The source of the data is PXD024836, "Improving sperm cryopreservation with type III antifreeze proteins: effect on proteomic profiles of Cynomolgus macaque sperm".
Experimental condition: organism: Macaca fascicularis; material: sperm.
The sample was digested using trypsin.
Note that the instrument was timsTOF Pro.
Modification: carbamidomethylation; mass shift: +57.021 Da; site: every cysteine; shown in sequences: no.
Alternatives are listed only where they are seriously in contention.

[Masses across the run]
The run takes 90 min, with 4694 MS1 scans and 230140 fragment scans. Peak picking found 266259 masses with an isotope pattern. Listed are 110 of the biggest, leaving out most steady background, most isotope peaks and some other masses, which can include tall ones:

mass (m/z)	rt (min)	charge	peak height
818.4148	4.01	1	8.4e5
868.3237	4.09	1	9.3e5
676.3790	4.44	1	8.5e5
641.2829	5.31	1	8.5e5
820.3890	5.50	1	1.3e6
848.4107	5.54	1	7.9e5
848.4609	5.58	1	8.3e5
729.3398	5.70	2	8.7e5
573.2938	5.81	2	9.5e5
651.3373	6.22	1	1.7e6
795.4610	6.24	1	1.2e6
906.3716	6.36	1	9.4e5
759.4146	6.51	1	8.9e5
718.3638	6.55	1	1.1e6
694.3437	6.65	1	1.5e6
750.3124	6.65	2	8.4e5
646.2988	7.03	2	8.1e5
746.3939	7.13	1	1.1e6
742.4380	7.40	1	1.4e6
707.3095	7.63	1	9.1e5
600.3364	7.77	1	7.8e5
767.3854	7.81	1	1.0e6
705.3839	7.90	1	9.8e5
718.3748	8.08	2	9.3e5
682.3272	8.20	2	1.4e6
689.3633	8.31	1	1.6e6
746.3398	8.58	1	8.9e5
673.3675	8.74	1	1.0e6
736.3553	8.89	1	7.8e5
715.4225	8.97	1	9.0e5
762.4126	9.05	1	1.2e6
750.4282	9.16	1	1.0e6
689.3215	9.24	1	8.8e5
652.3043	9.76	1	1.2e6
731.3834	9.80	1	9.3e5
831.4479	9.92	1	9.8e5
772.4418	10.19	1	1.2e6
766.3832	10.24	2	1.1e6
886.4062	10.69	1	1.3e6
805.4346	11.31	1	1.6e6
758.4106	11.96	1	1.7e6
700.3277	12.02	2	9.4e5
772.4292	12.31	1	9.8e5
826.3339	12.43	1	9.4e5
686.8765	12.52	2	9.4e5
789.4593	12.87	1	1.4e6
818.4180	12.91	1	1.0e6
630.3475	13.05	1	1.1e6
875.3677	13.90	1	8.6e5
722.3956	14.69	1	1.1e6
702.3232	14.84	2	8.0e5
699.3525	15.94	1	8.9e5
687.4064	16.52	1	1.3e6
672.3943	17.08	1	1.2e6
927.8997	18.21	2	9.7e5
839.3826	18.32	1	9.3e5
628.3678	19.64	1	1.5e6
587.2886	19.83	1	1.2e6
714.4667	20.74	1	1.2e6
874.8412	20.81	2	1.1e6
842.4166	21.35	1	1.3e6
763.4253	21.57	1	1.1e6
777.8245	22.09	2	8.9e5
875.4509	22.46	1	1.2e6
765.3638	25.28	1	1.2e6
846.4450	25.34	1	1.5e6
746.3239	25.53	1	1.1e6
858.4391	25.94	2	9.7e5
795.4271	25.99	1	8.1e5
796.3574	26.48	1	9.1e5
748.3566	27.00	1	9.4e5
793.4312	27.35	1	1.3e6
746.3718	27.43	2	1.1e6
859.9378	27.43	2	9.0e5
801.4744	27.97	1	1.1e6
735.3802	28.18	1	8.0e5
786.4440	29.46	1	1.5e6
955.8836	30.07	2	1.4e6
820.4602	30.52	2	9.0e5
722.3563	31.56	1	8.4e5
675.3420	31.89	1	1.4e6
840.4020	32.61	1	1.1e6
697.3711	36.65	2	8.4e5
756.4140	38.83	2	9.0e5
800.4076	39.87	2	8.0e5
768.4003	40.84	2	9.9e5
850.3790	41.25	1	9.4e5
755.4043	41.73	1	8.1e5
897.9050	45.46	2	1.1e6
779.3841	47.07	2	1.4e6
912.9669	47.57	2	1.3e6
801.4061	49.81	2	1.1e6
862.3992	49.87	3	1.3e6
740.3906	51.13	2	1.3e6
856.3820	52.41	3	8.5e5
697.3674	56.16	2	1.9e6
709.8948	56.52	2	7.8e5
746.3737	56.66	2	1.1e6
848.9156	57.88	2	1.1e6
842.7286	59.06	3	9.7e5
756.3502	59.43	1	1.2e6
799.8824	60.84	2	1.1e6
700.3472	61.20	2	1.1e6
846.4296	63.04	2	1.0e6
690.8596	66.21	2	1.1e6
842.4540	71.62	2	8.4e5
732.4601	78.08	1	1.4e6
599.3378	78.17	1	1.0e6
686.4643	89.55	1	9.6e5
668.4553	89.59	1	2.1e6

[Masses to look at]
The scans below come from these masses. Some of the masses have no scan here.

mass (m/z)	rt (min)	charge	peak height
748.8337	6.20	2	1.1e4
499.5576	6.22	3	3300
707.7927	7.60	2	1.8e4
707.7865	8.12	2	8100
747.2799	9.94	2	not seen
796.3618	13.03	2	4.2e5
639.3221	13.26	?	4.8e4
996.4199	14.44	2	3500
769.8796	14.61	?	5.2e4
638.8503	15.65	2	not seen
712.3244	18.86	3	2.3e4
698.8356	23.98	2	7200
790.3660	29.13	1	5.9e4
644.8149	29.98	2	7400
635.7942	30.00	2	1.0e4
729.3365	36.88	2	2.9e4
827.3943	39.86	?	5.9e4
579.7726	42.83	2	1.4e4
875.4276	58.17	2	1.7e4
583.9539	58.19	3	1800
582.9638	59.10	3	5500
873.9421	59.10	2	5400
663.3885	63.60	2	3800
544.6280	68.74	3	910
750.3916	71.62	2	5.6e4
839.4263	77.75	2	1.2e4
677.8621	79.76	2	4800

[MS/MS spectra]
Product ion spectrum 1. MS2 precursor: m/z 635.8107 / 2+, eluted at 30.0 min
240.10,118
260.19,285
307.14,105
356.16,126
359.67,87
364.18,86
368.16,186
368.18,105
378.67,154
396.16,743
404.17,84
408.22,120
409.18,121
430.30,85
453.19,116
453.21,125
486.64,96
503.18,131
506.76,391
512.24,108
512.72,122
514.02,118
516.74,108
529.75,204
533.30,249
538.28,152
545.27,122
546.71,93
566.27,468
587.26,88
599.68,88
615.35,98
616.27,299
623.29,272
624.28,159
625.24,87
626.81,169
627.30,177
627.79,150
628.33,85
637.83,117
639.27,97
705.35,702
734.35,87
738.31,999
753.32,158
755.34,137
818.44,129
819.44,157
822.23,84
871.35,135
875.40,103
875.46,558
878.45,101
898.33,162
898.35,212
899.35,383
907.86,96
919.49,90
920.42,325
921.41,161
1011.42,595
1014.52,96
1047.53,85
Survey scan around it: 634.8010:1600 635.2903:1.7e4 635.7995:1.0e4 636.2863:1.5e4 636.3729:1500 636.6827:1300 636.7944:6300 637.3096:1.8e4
Top hit: [-18.0106]-EFHGLGDCIIK
Confidence in the match: 75%
Ions assigned:
260.19	y2
368.16	a3
396.16	b3
453.19	b4
506.76	y9^2
533.30	y4
566.27	b5
623.29	b6
626.81	p-18^2
627.30	p-17^2
705.35	y6
738.31	b7
818.44	y7
875.46	y8
898.35	b8
1011.42	b9

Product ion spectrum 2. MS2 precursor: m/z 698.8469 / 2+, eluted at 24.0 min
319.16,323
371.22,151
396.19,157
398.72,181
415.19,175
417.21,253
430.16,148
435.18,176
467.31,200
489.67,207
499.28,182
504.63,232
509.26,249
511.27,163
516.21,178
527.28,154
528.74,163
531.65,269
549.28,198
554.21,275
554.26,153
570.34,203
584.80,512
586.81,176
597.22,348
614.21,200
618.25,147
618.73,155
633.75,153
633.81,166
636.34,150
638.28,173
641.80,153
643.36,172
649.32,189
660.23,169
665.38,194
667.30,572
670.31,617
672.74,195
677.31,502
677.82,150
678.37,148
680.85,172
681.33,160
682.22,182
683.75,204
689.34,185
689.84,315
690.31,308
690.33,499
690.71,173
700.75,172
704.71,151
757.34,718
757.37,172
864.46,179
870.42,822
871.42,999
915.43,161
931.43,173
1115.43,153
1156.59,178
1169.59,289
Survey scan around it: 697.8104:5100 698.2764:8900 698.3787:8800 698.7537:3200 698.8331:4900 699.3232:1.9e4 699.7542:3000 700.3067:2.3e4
Top hit: EVANILSHVDN[+0.9840]GK
Confidence in the match: 35%
Ions assigned:
319.16	y3
396.19	b4-18
509.26	b5-18
527.28	b5
549.28	y10^2
584.80	y11^2
670.31	y6
689.84	p-18^2
690.33	p-17^2
757.34	y7
864.46	b8
870.42	y8

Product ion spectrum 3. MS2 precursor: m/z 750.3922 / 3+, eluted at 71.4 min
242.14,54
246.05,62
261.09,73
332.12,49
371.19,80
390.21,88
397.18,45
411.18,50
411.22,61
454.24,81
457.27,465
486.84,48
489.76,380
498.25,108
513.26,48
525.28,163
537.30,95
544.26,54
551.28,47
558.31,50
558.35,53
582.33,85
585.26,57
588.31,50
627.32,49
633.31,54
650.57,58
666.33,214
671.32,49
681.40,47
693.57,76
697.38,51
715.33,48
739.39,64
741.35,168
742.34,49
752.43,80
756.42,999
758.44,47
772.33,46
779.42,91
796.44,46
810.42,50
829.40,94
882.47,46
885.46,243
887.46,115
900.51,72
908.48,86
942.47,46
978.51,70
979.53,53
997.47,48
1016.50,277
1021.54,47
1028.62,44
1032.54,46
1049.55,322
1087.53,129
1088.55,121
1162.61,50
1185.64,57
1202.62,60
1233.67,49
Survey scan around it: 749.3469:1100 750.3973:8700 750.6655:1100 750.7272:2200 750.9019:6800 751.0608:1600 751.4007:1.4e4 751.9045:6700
Top hit: PAPLSAELQAALAMEPTTPGGVK
Confidence in the match: 99%
Ions assigned:
261.09	internal ME
332.12	internal AME
371.19	internal ELQ
457.27	y5
498.25	internal PLSAE
537.30	b6
558.31	y6
627.32	y13-18^2
666.33	b7
739.39	y8-17
756.42	y8
779.42	b8
885.46	y9
978.51	b10
1016.50	y10
1032.54	b11-17
1049.55	b11
1087.53	y11
1233.67	b13

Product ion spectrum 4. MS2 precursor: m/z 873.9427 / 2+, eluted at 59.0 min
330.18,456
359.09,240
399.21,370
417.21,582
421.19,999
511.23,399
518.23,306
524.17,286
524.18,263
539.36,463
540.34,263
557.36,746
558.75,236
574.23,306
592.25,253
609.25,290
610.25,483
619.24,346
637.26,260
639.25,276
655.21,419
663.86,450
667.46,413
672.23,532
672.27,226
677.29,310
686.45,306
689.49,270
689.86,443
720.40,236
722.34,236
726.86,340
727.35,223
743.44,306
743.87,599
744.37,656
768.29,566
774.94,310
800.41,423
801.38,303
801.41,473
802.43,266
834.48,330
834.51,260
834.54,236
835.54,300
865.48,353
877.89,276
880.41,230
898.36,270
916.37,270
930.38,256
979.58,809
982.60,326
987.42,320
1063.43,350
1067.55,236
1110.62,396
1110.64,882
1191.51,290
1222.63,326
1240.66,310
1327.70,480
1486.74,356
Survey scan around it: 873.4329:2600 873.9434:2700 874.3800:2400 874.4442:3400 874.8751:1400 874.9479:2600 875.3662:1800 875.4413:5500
Top hit: FLCSEMFFKPSLIK
Confidence in the match: 90%
Ions assigned:
421.19	b3
539.36	y5-18
540.34	y5-17
557.36	y5
619.24	b5-18
637.26	b5
663.86	y11^2
667.46	y6-18
743.87	y12^2
744.37	y12^2 iso1
768.29	b6
800.41	y13^2
979.58	y8
1110.64	y9
1222.63	y10-17
1486.74	y12

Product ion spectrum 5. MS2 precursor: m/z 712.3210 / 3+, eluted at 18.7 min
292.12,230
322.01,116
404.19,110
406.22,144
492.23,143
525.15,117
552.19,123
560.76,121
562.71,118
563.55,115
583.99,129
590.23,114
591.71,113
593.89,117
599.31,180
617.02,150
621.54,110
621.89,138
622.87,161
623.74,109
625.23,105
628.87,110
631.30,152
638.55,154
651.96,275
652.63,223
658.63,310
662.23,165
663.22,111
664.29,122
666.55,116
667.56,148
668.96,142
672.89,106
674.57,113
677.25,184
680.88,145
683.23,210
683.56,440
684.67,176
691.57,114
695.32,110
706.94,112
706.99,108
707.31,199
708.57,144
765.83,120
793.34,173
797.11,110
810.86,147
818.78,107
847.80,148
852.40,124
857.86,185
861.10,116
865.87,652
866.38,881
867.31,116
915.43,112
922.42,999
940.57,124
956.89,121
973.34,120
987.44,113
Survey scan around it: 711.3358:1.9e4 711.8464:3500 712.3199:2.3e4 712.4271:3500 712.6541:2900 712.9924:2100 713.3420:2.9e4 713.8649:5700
Top hit: YQISQEEHSQLQEQMEK
Confidence in the match: 55%
Ions assigned:
560.76	y9^2
664.29	y5
865.87	y14^2
866.38	y14^2 iso1
922.42	y15^2

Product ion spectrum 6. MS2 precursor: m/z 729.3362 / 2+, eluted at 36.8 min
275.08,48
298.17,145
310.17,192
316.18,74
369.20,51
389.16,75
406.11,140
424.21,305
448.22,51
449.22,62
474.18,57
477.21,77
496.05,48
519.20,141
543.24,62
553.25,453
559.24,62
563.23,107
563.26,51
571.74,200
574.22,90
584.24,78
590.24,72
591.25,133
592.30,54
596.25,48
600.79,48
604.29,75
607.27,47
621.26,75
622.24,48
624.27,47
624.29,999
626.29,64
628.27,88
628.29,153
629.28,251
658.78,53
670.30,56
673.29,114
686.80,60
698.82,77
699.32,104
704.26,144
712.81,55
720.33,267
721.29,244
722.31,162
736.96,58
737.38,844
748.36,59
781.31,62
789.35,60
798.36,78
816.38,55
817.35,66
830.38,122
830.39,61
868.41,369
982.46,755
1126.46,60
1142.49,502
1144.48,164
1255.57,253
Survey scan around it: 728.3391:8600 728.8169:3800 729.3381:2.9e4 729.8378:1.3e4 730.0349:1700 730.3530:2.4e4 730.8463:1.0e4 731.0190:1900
Top hit: TTLCNMLAENYK
Confidence in the match: 99%
Ions assigned:
298.17	b3-18
310.17	y2
316.18	b3
369.20	y6^2
406.11	internal CNM
424.21	y3
519.20	internal LCNM
553.25	y4
563.23	y9-17^2
571.74	y9^2
607.27	y5-17
624.29	y5
628.29	y10^2
670.30	y11-17^2
704.26	b6-17
720.33	p-18^2
721.29	b6
737.38	y6
816.38	b7-18
817.35	b7-17
868.41	y7
982.46	y8
1142.49	y9
1255.57	y10

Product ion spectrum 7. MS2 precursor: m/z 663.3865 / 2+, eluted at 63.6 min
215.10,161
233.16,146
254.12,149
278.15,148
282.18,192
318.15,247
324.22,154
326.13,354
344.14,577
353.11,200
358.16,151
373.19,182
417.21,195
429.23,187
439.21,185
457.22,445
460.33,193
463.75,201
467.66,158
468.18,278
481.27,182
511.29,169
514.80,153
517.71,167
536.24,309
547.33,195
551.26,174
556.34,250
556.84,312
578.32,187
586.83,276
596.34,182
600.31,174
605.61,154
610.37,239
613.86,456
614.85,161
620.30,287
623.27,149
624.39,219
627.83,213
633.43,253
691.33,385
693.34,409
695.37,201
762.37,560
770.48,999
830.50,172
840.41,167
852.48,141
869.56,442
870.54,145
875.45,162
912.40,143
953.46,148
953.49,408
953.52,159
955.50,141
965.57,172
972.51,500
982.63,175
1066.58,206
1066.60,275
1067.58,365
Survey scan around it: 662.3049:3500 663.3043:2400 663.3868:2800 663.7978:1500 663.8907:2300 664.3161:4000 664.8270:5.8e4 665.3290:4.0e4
Top hit: VDELVHFLLLK
Confidence in the match: 99%
Ions assigned:
215.10	b2
326.13	b3-18
344.14	b3
429.23	a4
439.21	b4-18
457.22	b4
511.29	internal HFLL
547.33	y9-18^2
556.34	y9^2
556.84	y9^2 iso1
613.86	y10^2
633.43	y5
693.34	b6
770.48	y6
840.41	b7
869.56	y7
953.52	b8
982.63	y8
1066.60	b9

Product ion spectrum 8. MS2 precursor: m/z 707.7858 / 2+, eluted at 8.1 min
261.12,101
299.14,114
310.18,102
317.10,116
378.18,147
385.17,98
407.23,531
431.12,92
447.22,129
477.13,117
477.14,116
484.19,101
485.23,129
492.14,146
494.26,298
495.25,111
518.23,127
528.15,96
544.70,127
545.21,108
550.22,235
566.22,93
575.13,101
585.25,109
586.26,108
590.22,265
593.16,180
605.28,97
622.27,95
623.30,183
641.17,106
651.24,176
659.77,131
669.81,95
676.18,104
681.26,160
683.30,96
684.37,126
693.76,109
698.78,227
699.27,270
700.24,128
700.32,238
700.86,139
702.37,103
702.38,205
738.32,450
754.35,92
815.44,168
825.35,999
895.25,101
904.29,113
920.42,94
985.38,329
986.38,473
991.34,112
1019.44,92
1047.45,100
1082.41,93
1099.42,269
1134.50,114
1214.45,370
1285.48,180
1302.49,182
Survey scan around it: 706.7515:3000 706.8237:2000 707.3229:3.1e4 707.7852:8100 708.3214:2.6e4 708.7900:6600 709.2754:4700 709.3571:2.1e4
Top hit: LSN[+0.9840]NCSDESPYK
Confidence in the match: 98%
Ions assigned:
407.23	y3
484.19	y8-18^2
494.26	y4
550.22	y9^2
590.22	b5
605.28	y5-18
623.30	y5
651.24	y11^2
698.78	p-18^2
699.27	p-17^2
738.32	y6
825.35	y7
904.29	b8-17
985.38	y8
1082.41	y9-17
1099.42	y9
1214.45	y10

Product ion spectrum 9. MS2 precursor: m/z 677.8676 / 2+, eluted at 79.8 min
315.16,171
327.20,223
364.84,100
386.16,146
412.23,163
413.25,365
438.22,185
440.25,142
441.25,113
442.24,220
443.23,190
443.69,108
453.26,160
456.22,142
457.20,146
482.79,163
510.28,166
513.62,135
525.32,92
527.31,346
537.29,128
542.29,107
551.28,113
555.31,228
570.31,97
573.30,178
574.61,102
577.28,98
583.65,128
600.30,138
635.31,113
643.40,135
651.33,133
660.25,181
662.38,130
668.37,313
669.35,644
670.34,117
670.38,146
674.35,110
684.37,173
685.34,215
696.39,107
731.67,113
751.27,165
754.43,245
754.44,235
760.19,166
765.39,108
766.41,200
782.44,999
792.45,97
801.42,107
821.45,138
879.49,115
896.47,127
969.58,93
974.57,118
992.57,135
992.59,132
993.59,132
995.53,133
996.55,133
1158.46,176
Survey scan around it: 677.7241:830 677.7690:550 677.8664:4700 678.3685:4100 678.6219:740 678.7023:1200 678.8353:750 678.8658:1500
Top hit: NIVDLGGLPIMVN
Confidence in the match: 99%
Ions assigned:
327.20	b3
441.25	internal PIMV
537.29	b5-18
555.31	b5
573.30	y5
651.33	b7-18
669.35	b7
754.44	a8
782.44	b8
879.49	b9
896.47	y9-17
974.57	b10-18
992.57	b10

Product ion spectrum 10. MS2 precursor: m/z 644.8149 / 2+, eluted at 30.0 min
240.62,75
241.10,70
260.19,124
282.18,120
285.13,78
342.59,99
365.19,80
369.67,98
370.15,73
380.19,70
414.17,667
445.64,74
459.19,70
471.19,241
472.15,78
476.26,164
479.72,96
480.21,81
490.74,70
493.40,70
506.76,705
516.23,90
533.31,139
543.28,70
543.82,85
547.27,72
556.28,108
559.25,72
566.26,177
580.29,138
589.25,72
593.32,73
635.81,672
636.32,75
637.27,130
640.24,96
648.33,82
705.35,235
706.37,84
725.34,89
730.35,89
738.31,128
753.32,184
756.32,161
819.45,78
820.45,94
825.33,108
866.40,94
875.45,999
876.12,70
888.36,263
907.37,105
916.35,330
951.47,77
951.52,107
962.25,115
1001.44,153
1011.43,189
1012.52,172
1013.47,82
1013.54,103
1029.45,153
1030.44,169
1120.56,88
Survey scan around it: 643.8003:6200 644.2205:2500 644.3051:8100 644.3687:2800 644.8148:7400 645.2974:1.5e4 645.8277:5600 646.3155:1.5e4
Top hit: EFHGLGDCIIK
Confidence in the match: 99%
Ions assigned:
260.19	y2
285.13	internal FH
365.19	internal HGLG
369.67	b7-18^2
414.17	b3
471.19	b4
506.76	y9^2
533.31	y4
566.26	b5-18
580.29	y10^2
635.81	p-18^2
648.33	y5
705.35	y6
738.31	b7-18
756.32	b7
875.45	y8
888.36	a8
916.35	b8
1001.44	a9
1011.43	b9-18
1012.52	y9
1029.45	b9

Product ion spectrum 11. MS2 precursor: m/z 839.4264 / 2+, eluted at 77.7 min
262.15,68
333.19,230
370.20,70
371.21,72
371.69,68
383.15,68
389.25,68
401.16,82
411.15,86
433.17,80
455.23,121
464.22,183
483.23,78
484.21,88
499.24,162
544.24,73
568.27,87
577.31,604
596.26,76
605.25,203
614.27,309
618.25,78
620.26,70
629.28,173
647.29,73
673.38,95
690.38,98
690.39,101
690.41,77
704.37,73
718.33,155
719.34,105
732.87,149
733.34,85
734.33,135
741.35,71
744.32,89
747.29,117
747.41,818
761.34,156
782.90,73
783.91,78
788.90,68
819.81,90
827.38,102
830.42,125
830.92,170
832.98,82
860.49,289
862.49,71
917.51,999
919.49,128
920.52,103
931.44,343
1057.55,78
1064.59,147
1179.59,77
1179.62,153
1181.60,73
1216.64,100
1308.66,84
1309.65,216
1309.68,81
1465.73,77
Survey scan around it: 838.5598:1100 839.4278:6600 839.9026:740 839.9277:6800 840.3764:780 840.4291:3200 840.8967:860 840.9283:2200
Top hit: NVGVEDFGLGLLMASR
Confidence in the match: 99%
Ions assigned:
262.15	y2
333.19	y3
370.20	b4
401.16	internal GVED
464.22	y4
499.24	b5
577.31	y5
596.26	b6-18
614.27	b6
673.38	y6-17
690.39	y6
704.37	y13^2
732.87	y14^2
733.34	a7
744.32	b7-17
747.41	y7
761.34	b7
830.42	p-18^2
830.92	p-17^2
860.49	y8
917.51	y9
931.44	b9
1064.59	y10
1179.62	y11
1308.66	y12

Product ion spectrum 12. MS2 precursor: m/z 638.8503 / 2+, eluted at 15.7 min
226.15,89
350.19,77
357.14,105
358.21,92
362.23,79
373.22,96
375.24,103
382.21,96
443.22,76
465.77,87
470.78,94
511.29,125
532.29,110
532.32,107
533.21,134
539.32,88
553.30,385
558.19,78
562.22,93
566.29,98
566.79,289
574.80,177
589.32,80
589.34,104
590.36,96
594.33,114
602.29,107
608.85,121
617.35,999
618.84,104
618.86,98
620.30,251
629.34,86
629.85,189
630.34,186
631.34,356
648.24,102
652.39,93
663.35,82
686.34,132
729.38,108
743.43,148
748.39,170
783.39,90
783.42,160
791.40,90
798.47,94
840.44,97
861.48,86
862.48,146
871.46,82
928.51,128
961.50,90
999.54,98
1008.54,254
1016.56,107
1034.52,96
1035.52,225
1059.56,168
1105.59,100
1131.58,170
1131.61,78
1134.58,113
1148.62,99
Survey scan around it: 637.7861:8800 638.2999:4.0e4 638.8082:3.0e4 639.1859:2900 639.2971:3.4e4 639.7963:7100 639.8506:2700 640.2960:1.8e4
Top hit: K[+43.0058]PFIKEAAMAK
Confidence in the match: 85%
Ions assigned:
358.21	internal PFI
511.29	b4-18
553.30	y10^2
602.29	y6-18
620.30	y6
629.85	p-18^2
630.34	p-17^2
748.39	y7
840.44	b7-17
861.48	y8
928.51	b8
1008.54	y9
1059.56	b9
1105.59	y10

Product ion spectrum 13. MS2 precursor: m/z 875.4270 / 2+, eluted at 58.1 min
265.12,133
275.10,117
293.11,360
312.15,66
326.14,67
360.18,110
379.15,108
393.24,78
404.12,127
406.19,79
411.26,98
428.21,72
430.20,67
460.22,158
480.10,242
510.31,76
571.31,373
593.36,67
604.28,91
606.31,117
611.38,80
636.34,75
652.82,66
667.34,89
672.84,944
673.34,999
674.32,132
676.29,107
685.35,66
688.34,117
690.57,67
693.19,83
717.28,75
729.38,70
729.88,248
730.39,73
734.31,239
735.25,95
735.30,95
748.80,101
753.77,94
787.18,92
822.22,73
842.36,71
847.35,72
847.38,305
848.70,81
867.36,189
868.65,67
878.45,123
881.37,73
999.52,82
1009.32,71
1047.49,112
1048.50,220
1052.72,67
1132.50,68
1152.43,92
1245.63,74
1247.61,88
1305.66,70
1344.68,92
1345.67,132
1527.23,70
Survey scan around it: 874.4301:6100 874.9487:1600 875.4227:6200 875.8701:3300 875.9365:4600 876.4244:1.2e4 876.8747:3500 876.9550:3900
Top hit: EYIPTVSILCNPGMR
Confidence in the match: 99%
Ions assigned:
265.12	a2
275.10	b2-18
293.11	b2
406.19	b3
411.26	internal IPTV
460.22	y4
604.28	b5
611.38	internal PTVSIL
672.84	y12^2
673.34	y12^2 iso1
685.35	b6-18
717.28	y6-17
729.38	y13^2
734.31	y6
847.38	y7
1047.49	y9
1247.61	y11
1344.68	y12
1345.67	y12 iso1

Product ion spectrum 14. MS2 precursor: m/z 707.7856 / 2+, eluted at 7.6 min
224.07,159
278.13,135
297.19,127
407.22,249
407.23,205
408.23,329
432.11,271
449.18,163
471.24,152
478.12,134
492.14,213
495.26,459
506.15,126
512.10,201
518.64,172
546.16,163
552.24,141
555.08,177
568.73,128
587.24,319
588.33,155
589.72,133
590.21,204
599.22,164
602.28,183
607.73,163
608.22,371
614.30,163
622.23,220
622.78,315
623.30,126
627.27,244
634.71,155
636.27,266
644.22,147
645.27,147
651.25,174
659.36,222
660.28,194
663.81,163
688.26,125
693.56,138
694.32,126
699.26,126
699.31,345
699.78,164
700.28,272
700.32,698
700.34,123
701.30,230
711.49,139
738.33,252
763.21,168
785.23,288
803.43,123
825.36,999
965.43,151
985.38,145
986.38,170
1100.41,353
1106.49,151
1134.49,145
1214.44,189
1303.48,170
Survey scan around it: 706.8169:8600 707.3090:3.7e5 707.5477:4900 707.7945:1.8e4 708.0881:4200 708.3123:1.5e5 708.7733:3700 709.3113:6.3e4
The same precursor as scan 8. A modification may sit on another residue here, which would move the fragments between the two sites. Recurring here: scan 8's b5, y3, y5, y6, y7, y8, y10 and y11^2.
Top hit: LSNN[+0.9840]CSDESPYK
Confidence in the match: 90%
Other candidates: LSN[+0.9840]NCSDESPYK, 5%
Ions assigned for the first candidate:
407.23	y3
478.12	internal N[+0.9840]CSD
590.21	b5
599.22	y10-17^2
607.73	y10^2
623.30	y5
651.25	y11^2
699.26	p-17^2
738.33	y6
825.36	y7
985.38	y8
986.38	y8 iso1
1100.41	y9
1214.44	y10

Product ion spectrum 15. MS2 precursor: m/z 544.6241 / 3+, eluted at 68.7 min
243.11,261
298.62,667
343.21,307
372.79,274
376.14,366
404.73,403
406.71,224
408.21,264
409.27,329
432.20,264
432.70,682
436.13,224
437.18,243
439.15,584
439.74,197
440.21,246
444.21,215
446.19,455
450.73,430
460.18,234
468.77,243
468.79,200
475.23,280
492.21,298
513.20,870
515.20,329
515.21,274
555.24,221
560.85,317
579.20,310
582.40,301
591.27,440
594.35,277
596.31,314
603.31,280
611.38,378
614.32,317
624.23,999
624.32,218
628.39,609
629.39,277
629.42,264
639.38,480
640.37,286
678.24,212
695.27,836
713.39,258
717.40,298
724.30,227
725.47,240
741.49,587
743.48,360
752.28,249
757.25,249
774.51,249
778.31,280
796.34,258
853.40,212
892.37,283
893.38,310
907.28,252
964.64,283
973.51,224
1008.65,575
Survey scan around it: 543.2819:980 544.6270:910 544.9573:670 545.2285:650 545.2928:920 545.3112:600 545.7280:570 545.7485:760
Top hit: HDADGQAT[-18.0106]LLNLLLR
Confidence in the match: 40%
Ions assigned:
439.15	b4
446.19	b9^2
611.38	y5-17
624.23	b6
678.24	b7-17
695.27	b7
741.49	y6
778.31	b8
1008.65	y9

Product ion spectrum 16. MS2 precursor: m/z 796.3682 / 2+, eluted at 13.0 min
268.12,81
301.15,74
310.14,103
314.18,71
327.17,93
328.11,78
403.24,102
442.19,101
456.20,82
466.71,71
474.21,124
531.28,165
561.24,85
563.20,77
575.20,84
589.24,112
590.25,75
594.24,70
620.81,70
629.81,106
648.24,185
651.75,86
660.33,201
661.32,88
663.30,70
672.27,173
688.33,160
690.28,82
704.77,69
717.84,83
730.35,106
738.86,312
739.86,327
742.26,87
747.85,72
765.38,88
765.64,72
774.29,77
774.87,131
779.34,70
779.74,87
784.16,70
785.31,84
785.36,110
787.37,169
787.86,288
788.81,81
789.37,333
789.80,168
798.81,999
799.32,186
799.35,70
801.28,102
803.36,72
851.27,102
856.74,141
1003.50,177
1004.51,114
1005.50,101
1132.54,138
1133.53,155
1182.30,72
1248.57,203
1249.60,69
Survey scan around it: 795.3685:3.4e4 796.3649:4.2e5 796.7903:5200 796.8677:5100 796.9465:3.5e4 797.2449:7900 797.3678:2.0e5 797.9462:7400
Top hit: DTKDETLEEQDIR
Confidence in the match: 99%
Ions assigned:
327.17	b3-18
442.19	b4-18
466.71	b8^2
531.28	y4
589.24	b5
660.33	y5
672.27	b6-18
688.33	y11^2
690.28	b6
730.35	y12-17^2
738.86	y12^2
785.36	b7-18
787.37	p-18^2
787.86	p-17^2
789.37	y6
803.36	b7
1003.50	y8
1132.54	y9
1133.53	y9 iso1

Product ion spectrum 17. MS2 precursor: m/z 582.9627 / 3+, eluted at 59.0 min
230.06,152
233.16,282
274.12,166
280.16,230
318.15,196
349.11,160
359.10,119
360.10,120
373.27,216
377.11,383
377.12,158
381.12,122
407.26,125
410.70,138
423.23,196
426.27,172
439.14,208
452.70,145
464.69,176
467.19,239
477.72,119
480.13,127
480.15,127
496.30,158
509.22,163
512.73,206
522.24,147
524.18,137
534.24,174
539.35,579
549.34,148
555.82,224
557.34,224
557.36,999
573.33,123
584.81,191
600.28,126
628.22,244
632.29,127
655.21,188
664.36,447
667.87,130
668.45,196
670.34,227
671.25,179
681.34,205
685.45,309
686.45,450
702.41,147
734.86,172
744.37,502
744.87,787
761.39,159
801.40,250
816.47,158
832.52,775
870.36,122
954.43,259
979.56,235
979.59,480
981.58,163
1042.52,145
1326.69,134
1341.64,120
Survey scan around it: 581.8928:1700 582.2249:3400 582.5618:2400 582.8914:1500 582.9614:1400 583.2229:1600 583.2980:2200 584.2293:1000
Top hit: FLCSEMFFKPSLIK
Confidence in the match: 99%
Ions assigned:
233.16	a2
359.10	internal CSE-18
373.27	y3
377.11	internal CSE
426.27	internal KPSL
539.35	y5-18
555.82	y9^2
557.36	y5
685.45	y6
734.86	y12-18^2
832.52	y7
979.59	y8
1326.69	y11

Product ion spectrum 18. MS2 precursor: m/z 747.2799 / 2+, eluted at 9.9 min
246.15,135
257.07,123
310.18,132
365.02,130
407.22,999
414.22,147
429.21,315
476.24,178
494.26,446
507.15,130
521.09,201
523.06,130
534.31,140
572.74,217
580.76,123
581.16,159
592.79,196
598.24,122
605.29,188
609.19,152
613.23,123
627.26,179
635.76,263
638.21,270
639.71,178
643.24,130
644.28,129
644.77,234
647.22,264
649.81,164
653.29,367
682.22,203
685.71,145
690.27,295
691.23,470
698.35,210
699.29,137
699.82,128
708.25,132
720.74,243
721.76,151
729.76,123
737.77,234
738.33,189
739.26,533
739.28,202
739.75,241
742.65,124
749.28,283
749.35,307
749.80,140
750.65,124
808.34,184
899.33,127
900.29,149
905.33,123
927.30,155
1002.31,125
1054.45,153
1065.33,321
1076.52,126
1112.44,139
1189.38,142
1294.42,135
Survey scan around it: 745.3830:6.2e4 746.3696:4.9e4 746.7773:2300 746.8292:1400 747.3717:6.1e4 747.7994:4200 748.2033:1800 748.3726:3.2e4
Compared with scan 8, this peptide measures about 78.99 Da heavier. The peaks in common include that scan's y3, y4 and y6.
Top hit: LSNNCS[+79.9663]DESPYK
Confidence in the match: 95%
Ions assigned:
310.18	y2
407.22	y3
429.21	b4
476.24	y4-18
494.26	y4
598.24	y10-98^2
605.29	y5-18
638.21	y10-18^2
647.22	y10^2
682.22	y11-17^2
738.33	y6
905.33	y7
1065.33	y8

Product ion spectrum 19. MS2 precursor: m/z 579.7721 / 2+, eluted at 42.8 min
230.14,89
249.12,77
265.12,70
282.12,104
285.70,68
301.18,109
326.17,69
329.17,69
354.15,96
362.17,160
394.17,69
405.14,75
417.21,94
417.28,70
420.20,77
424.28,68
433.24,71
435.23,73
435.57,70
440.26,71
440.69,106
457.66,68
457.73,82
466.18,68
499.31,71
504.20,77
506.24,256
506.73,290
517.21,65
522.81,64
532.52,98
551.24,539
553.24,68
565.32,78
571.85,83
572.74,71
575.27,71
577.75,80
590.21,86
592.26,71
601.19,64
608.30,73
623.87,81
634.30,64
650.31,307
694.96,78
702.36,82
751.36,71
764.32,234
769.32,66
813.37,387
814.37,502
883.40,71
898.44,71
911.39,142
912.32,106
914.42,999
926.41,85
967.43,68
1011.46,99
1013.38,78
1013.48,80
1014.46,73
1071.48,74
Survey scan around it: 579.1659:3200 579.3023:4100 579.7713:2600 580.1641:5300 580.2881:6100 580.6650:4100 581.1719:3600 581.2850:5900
Top hit: FPTYVMGDTK
Confidence in the match: 99%
Ions assigned:
230.14	y2-18
362.17	internal PTY
405.14	internal MGDT
420.20	y4
506.24	y9^2
506.73	y9^2 iso1
551.24	y5
608.30	b5
650.31	y6
813.37	y7
883.40	a8
911.39	b8
914.42	y8
1011.46	y9

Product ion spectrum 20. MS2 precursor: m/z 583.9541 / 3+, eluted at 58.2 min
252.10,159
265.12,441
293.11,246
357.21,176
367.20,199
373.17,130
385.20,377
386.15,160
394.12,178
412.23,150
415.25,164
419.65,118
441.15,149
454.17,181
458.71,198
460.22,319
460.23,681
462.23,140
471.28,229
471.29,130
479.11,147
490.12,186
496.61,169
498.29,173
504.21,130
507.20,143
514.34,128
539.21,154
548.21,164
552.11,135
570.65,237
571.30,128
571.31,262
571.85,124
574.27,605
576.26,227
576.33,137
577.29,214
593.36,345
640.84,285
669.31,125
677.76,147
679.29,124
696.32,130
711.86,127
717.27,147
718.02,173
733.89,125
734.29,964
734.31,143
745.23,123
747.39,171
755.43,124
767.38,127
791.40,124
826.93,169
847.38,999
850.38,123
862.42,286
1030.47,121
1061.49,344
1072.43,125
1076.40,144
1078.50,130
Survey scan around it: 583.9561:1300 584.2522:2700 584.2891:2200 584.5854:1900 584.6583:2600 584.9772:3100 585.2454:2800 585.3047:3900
Same neutral mass as scan 13, at another charge and at about the same time. Recurring here: that scan's b2, y4, y6 and y7.
Top hit: EYIPTVSILCNPGMR
Confidence in the match: 90%
Ions assigned:
265.12	a2
293.11	b2
385.20	internal PTVS
460.23	y4
498.29	internal PTVSI
574.27	y5
717.27	y6-17
734.31	y6
847.38	y7
1030.47	y9-17

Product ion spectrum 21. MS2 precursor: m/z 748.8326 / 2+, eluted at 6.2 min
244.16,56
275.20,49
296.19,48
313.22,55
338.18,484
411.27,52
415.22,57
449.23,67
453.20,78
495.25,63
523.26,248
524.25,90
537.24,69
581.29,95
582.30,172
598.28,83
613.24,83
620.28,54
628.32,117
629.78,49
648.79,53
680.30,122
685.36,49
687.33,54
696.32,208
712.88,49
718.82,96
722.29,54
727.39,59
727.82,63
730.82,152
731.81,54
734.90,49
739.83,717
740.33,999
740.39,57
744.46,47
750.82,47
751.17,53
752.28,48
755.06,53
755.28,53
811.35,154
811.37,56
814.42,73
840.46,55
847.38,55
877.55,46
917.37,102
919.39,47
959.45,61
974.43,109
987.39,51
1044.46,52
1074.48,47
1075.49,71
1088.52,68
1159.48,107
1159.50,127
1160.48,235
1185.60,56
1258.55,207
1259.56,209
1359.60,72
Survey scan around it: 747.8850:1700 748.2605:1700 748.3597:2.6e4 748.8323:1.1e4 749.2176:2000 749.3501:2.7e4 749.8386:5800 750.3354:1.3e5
Top hit: HTGQVYDDKDYR
Confidence in the match: 99%
Ions assigned:
338.18	y2
453.20	y3
523.26	b5
537.24	y8^2
581.29	y4
629.78	y10^2
680.30	y11^2
696.32	y5
739.83	p-18^2
740.33	p-17^2
811.35	y6
974.43	y7
1044.46	b9
1159.50	b10
1258.55	y10
1259.56	y10 iso1
1359.60	y11

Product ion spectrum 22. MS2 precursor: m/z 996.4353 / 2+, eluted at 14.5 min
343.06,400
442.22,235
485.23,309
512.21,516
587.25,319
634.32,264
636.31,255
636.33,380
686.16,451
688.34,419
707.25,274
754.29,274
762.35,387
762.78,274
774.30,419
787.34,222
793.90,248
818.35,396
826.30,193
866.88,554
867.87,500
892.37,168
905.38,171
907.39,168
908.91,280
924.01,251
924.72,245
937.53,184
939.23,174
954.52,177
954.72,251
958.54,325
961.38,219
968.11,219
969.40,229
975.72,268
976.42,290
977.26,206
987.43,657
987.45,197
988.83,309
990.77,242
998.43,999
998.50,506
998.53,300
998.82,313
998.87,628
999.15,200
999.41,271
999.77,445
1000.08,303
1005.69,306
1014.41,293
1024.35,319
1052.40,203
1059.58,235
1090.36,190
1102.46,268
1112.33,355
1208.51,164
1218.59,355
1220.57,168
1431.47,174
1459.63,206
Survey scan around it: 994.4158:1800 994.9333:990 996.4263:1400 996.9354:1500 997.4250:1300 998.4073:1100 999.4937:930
Top hit: TGTPCQEWAAQEPHSHR
Confidence in the match: 55%
Ions assigned:
762.35	y6
774.30	b7
818.35	y13^2
866.88	y14^2
908.91	y15-17^2
987.43	p-18^2
1014.41	b9-17
1102.46	b10
1218.59	y10

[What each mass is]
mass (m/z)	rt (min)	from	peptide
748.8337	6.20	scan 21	HTGQVYDDKDYR
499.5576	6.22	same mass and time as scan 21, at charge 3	HTGQVYDDKDYR
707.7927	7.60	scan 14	LSNN[+0.9840]CSDESPYK (site uncertain)
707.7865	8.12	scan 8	LSN[+0.9840]NCSDESPYK
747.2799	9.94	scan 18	LSNNCS[+79.9663]DESPYK
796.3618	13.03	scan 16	DTKDETLEEQDIR
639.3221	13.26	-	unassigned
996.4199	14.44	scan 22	TGTPCQEWAAQEPHSHR (uncertain)
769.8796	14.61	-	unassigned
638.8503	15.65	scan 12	K[+43.0058]PFIKEAAMAK
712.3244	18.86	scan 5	YQISQEEHSQLQEQMEK (uncertain)
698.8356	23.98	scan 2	EVANILSHVDN[+0.9840]GK (only a guess)
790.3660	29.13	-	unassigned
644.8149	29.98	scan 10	EFHGLGDCIIK
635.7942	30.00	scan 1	[-18.0106]-EFHGLGDCIIK (uncertain)
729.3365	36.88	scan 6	TTLCNMLAENYK
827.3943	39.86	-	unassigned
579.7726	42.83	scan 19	FPTYVMGDTK
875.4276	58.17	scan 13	EYIPTVSILCNPGMR
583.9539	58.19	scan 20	EYIPTVSILCNPGMR
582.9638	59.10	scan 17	FLCSEMFFKPSLIK
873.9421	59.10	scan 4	FLCSEMFFKPSLIK
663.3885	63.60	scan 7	VDELVHFLLLK
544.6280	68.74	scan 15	HDADGQAT[-18.0106]LLNLLLR (only a guess)
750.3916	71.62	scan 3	PAPLSAELQAALAMEPTTPGGVK
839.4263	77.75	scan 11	NVGVEDFGLGLLMASR
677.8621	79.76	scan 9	NIVDLGGLPIMVN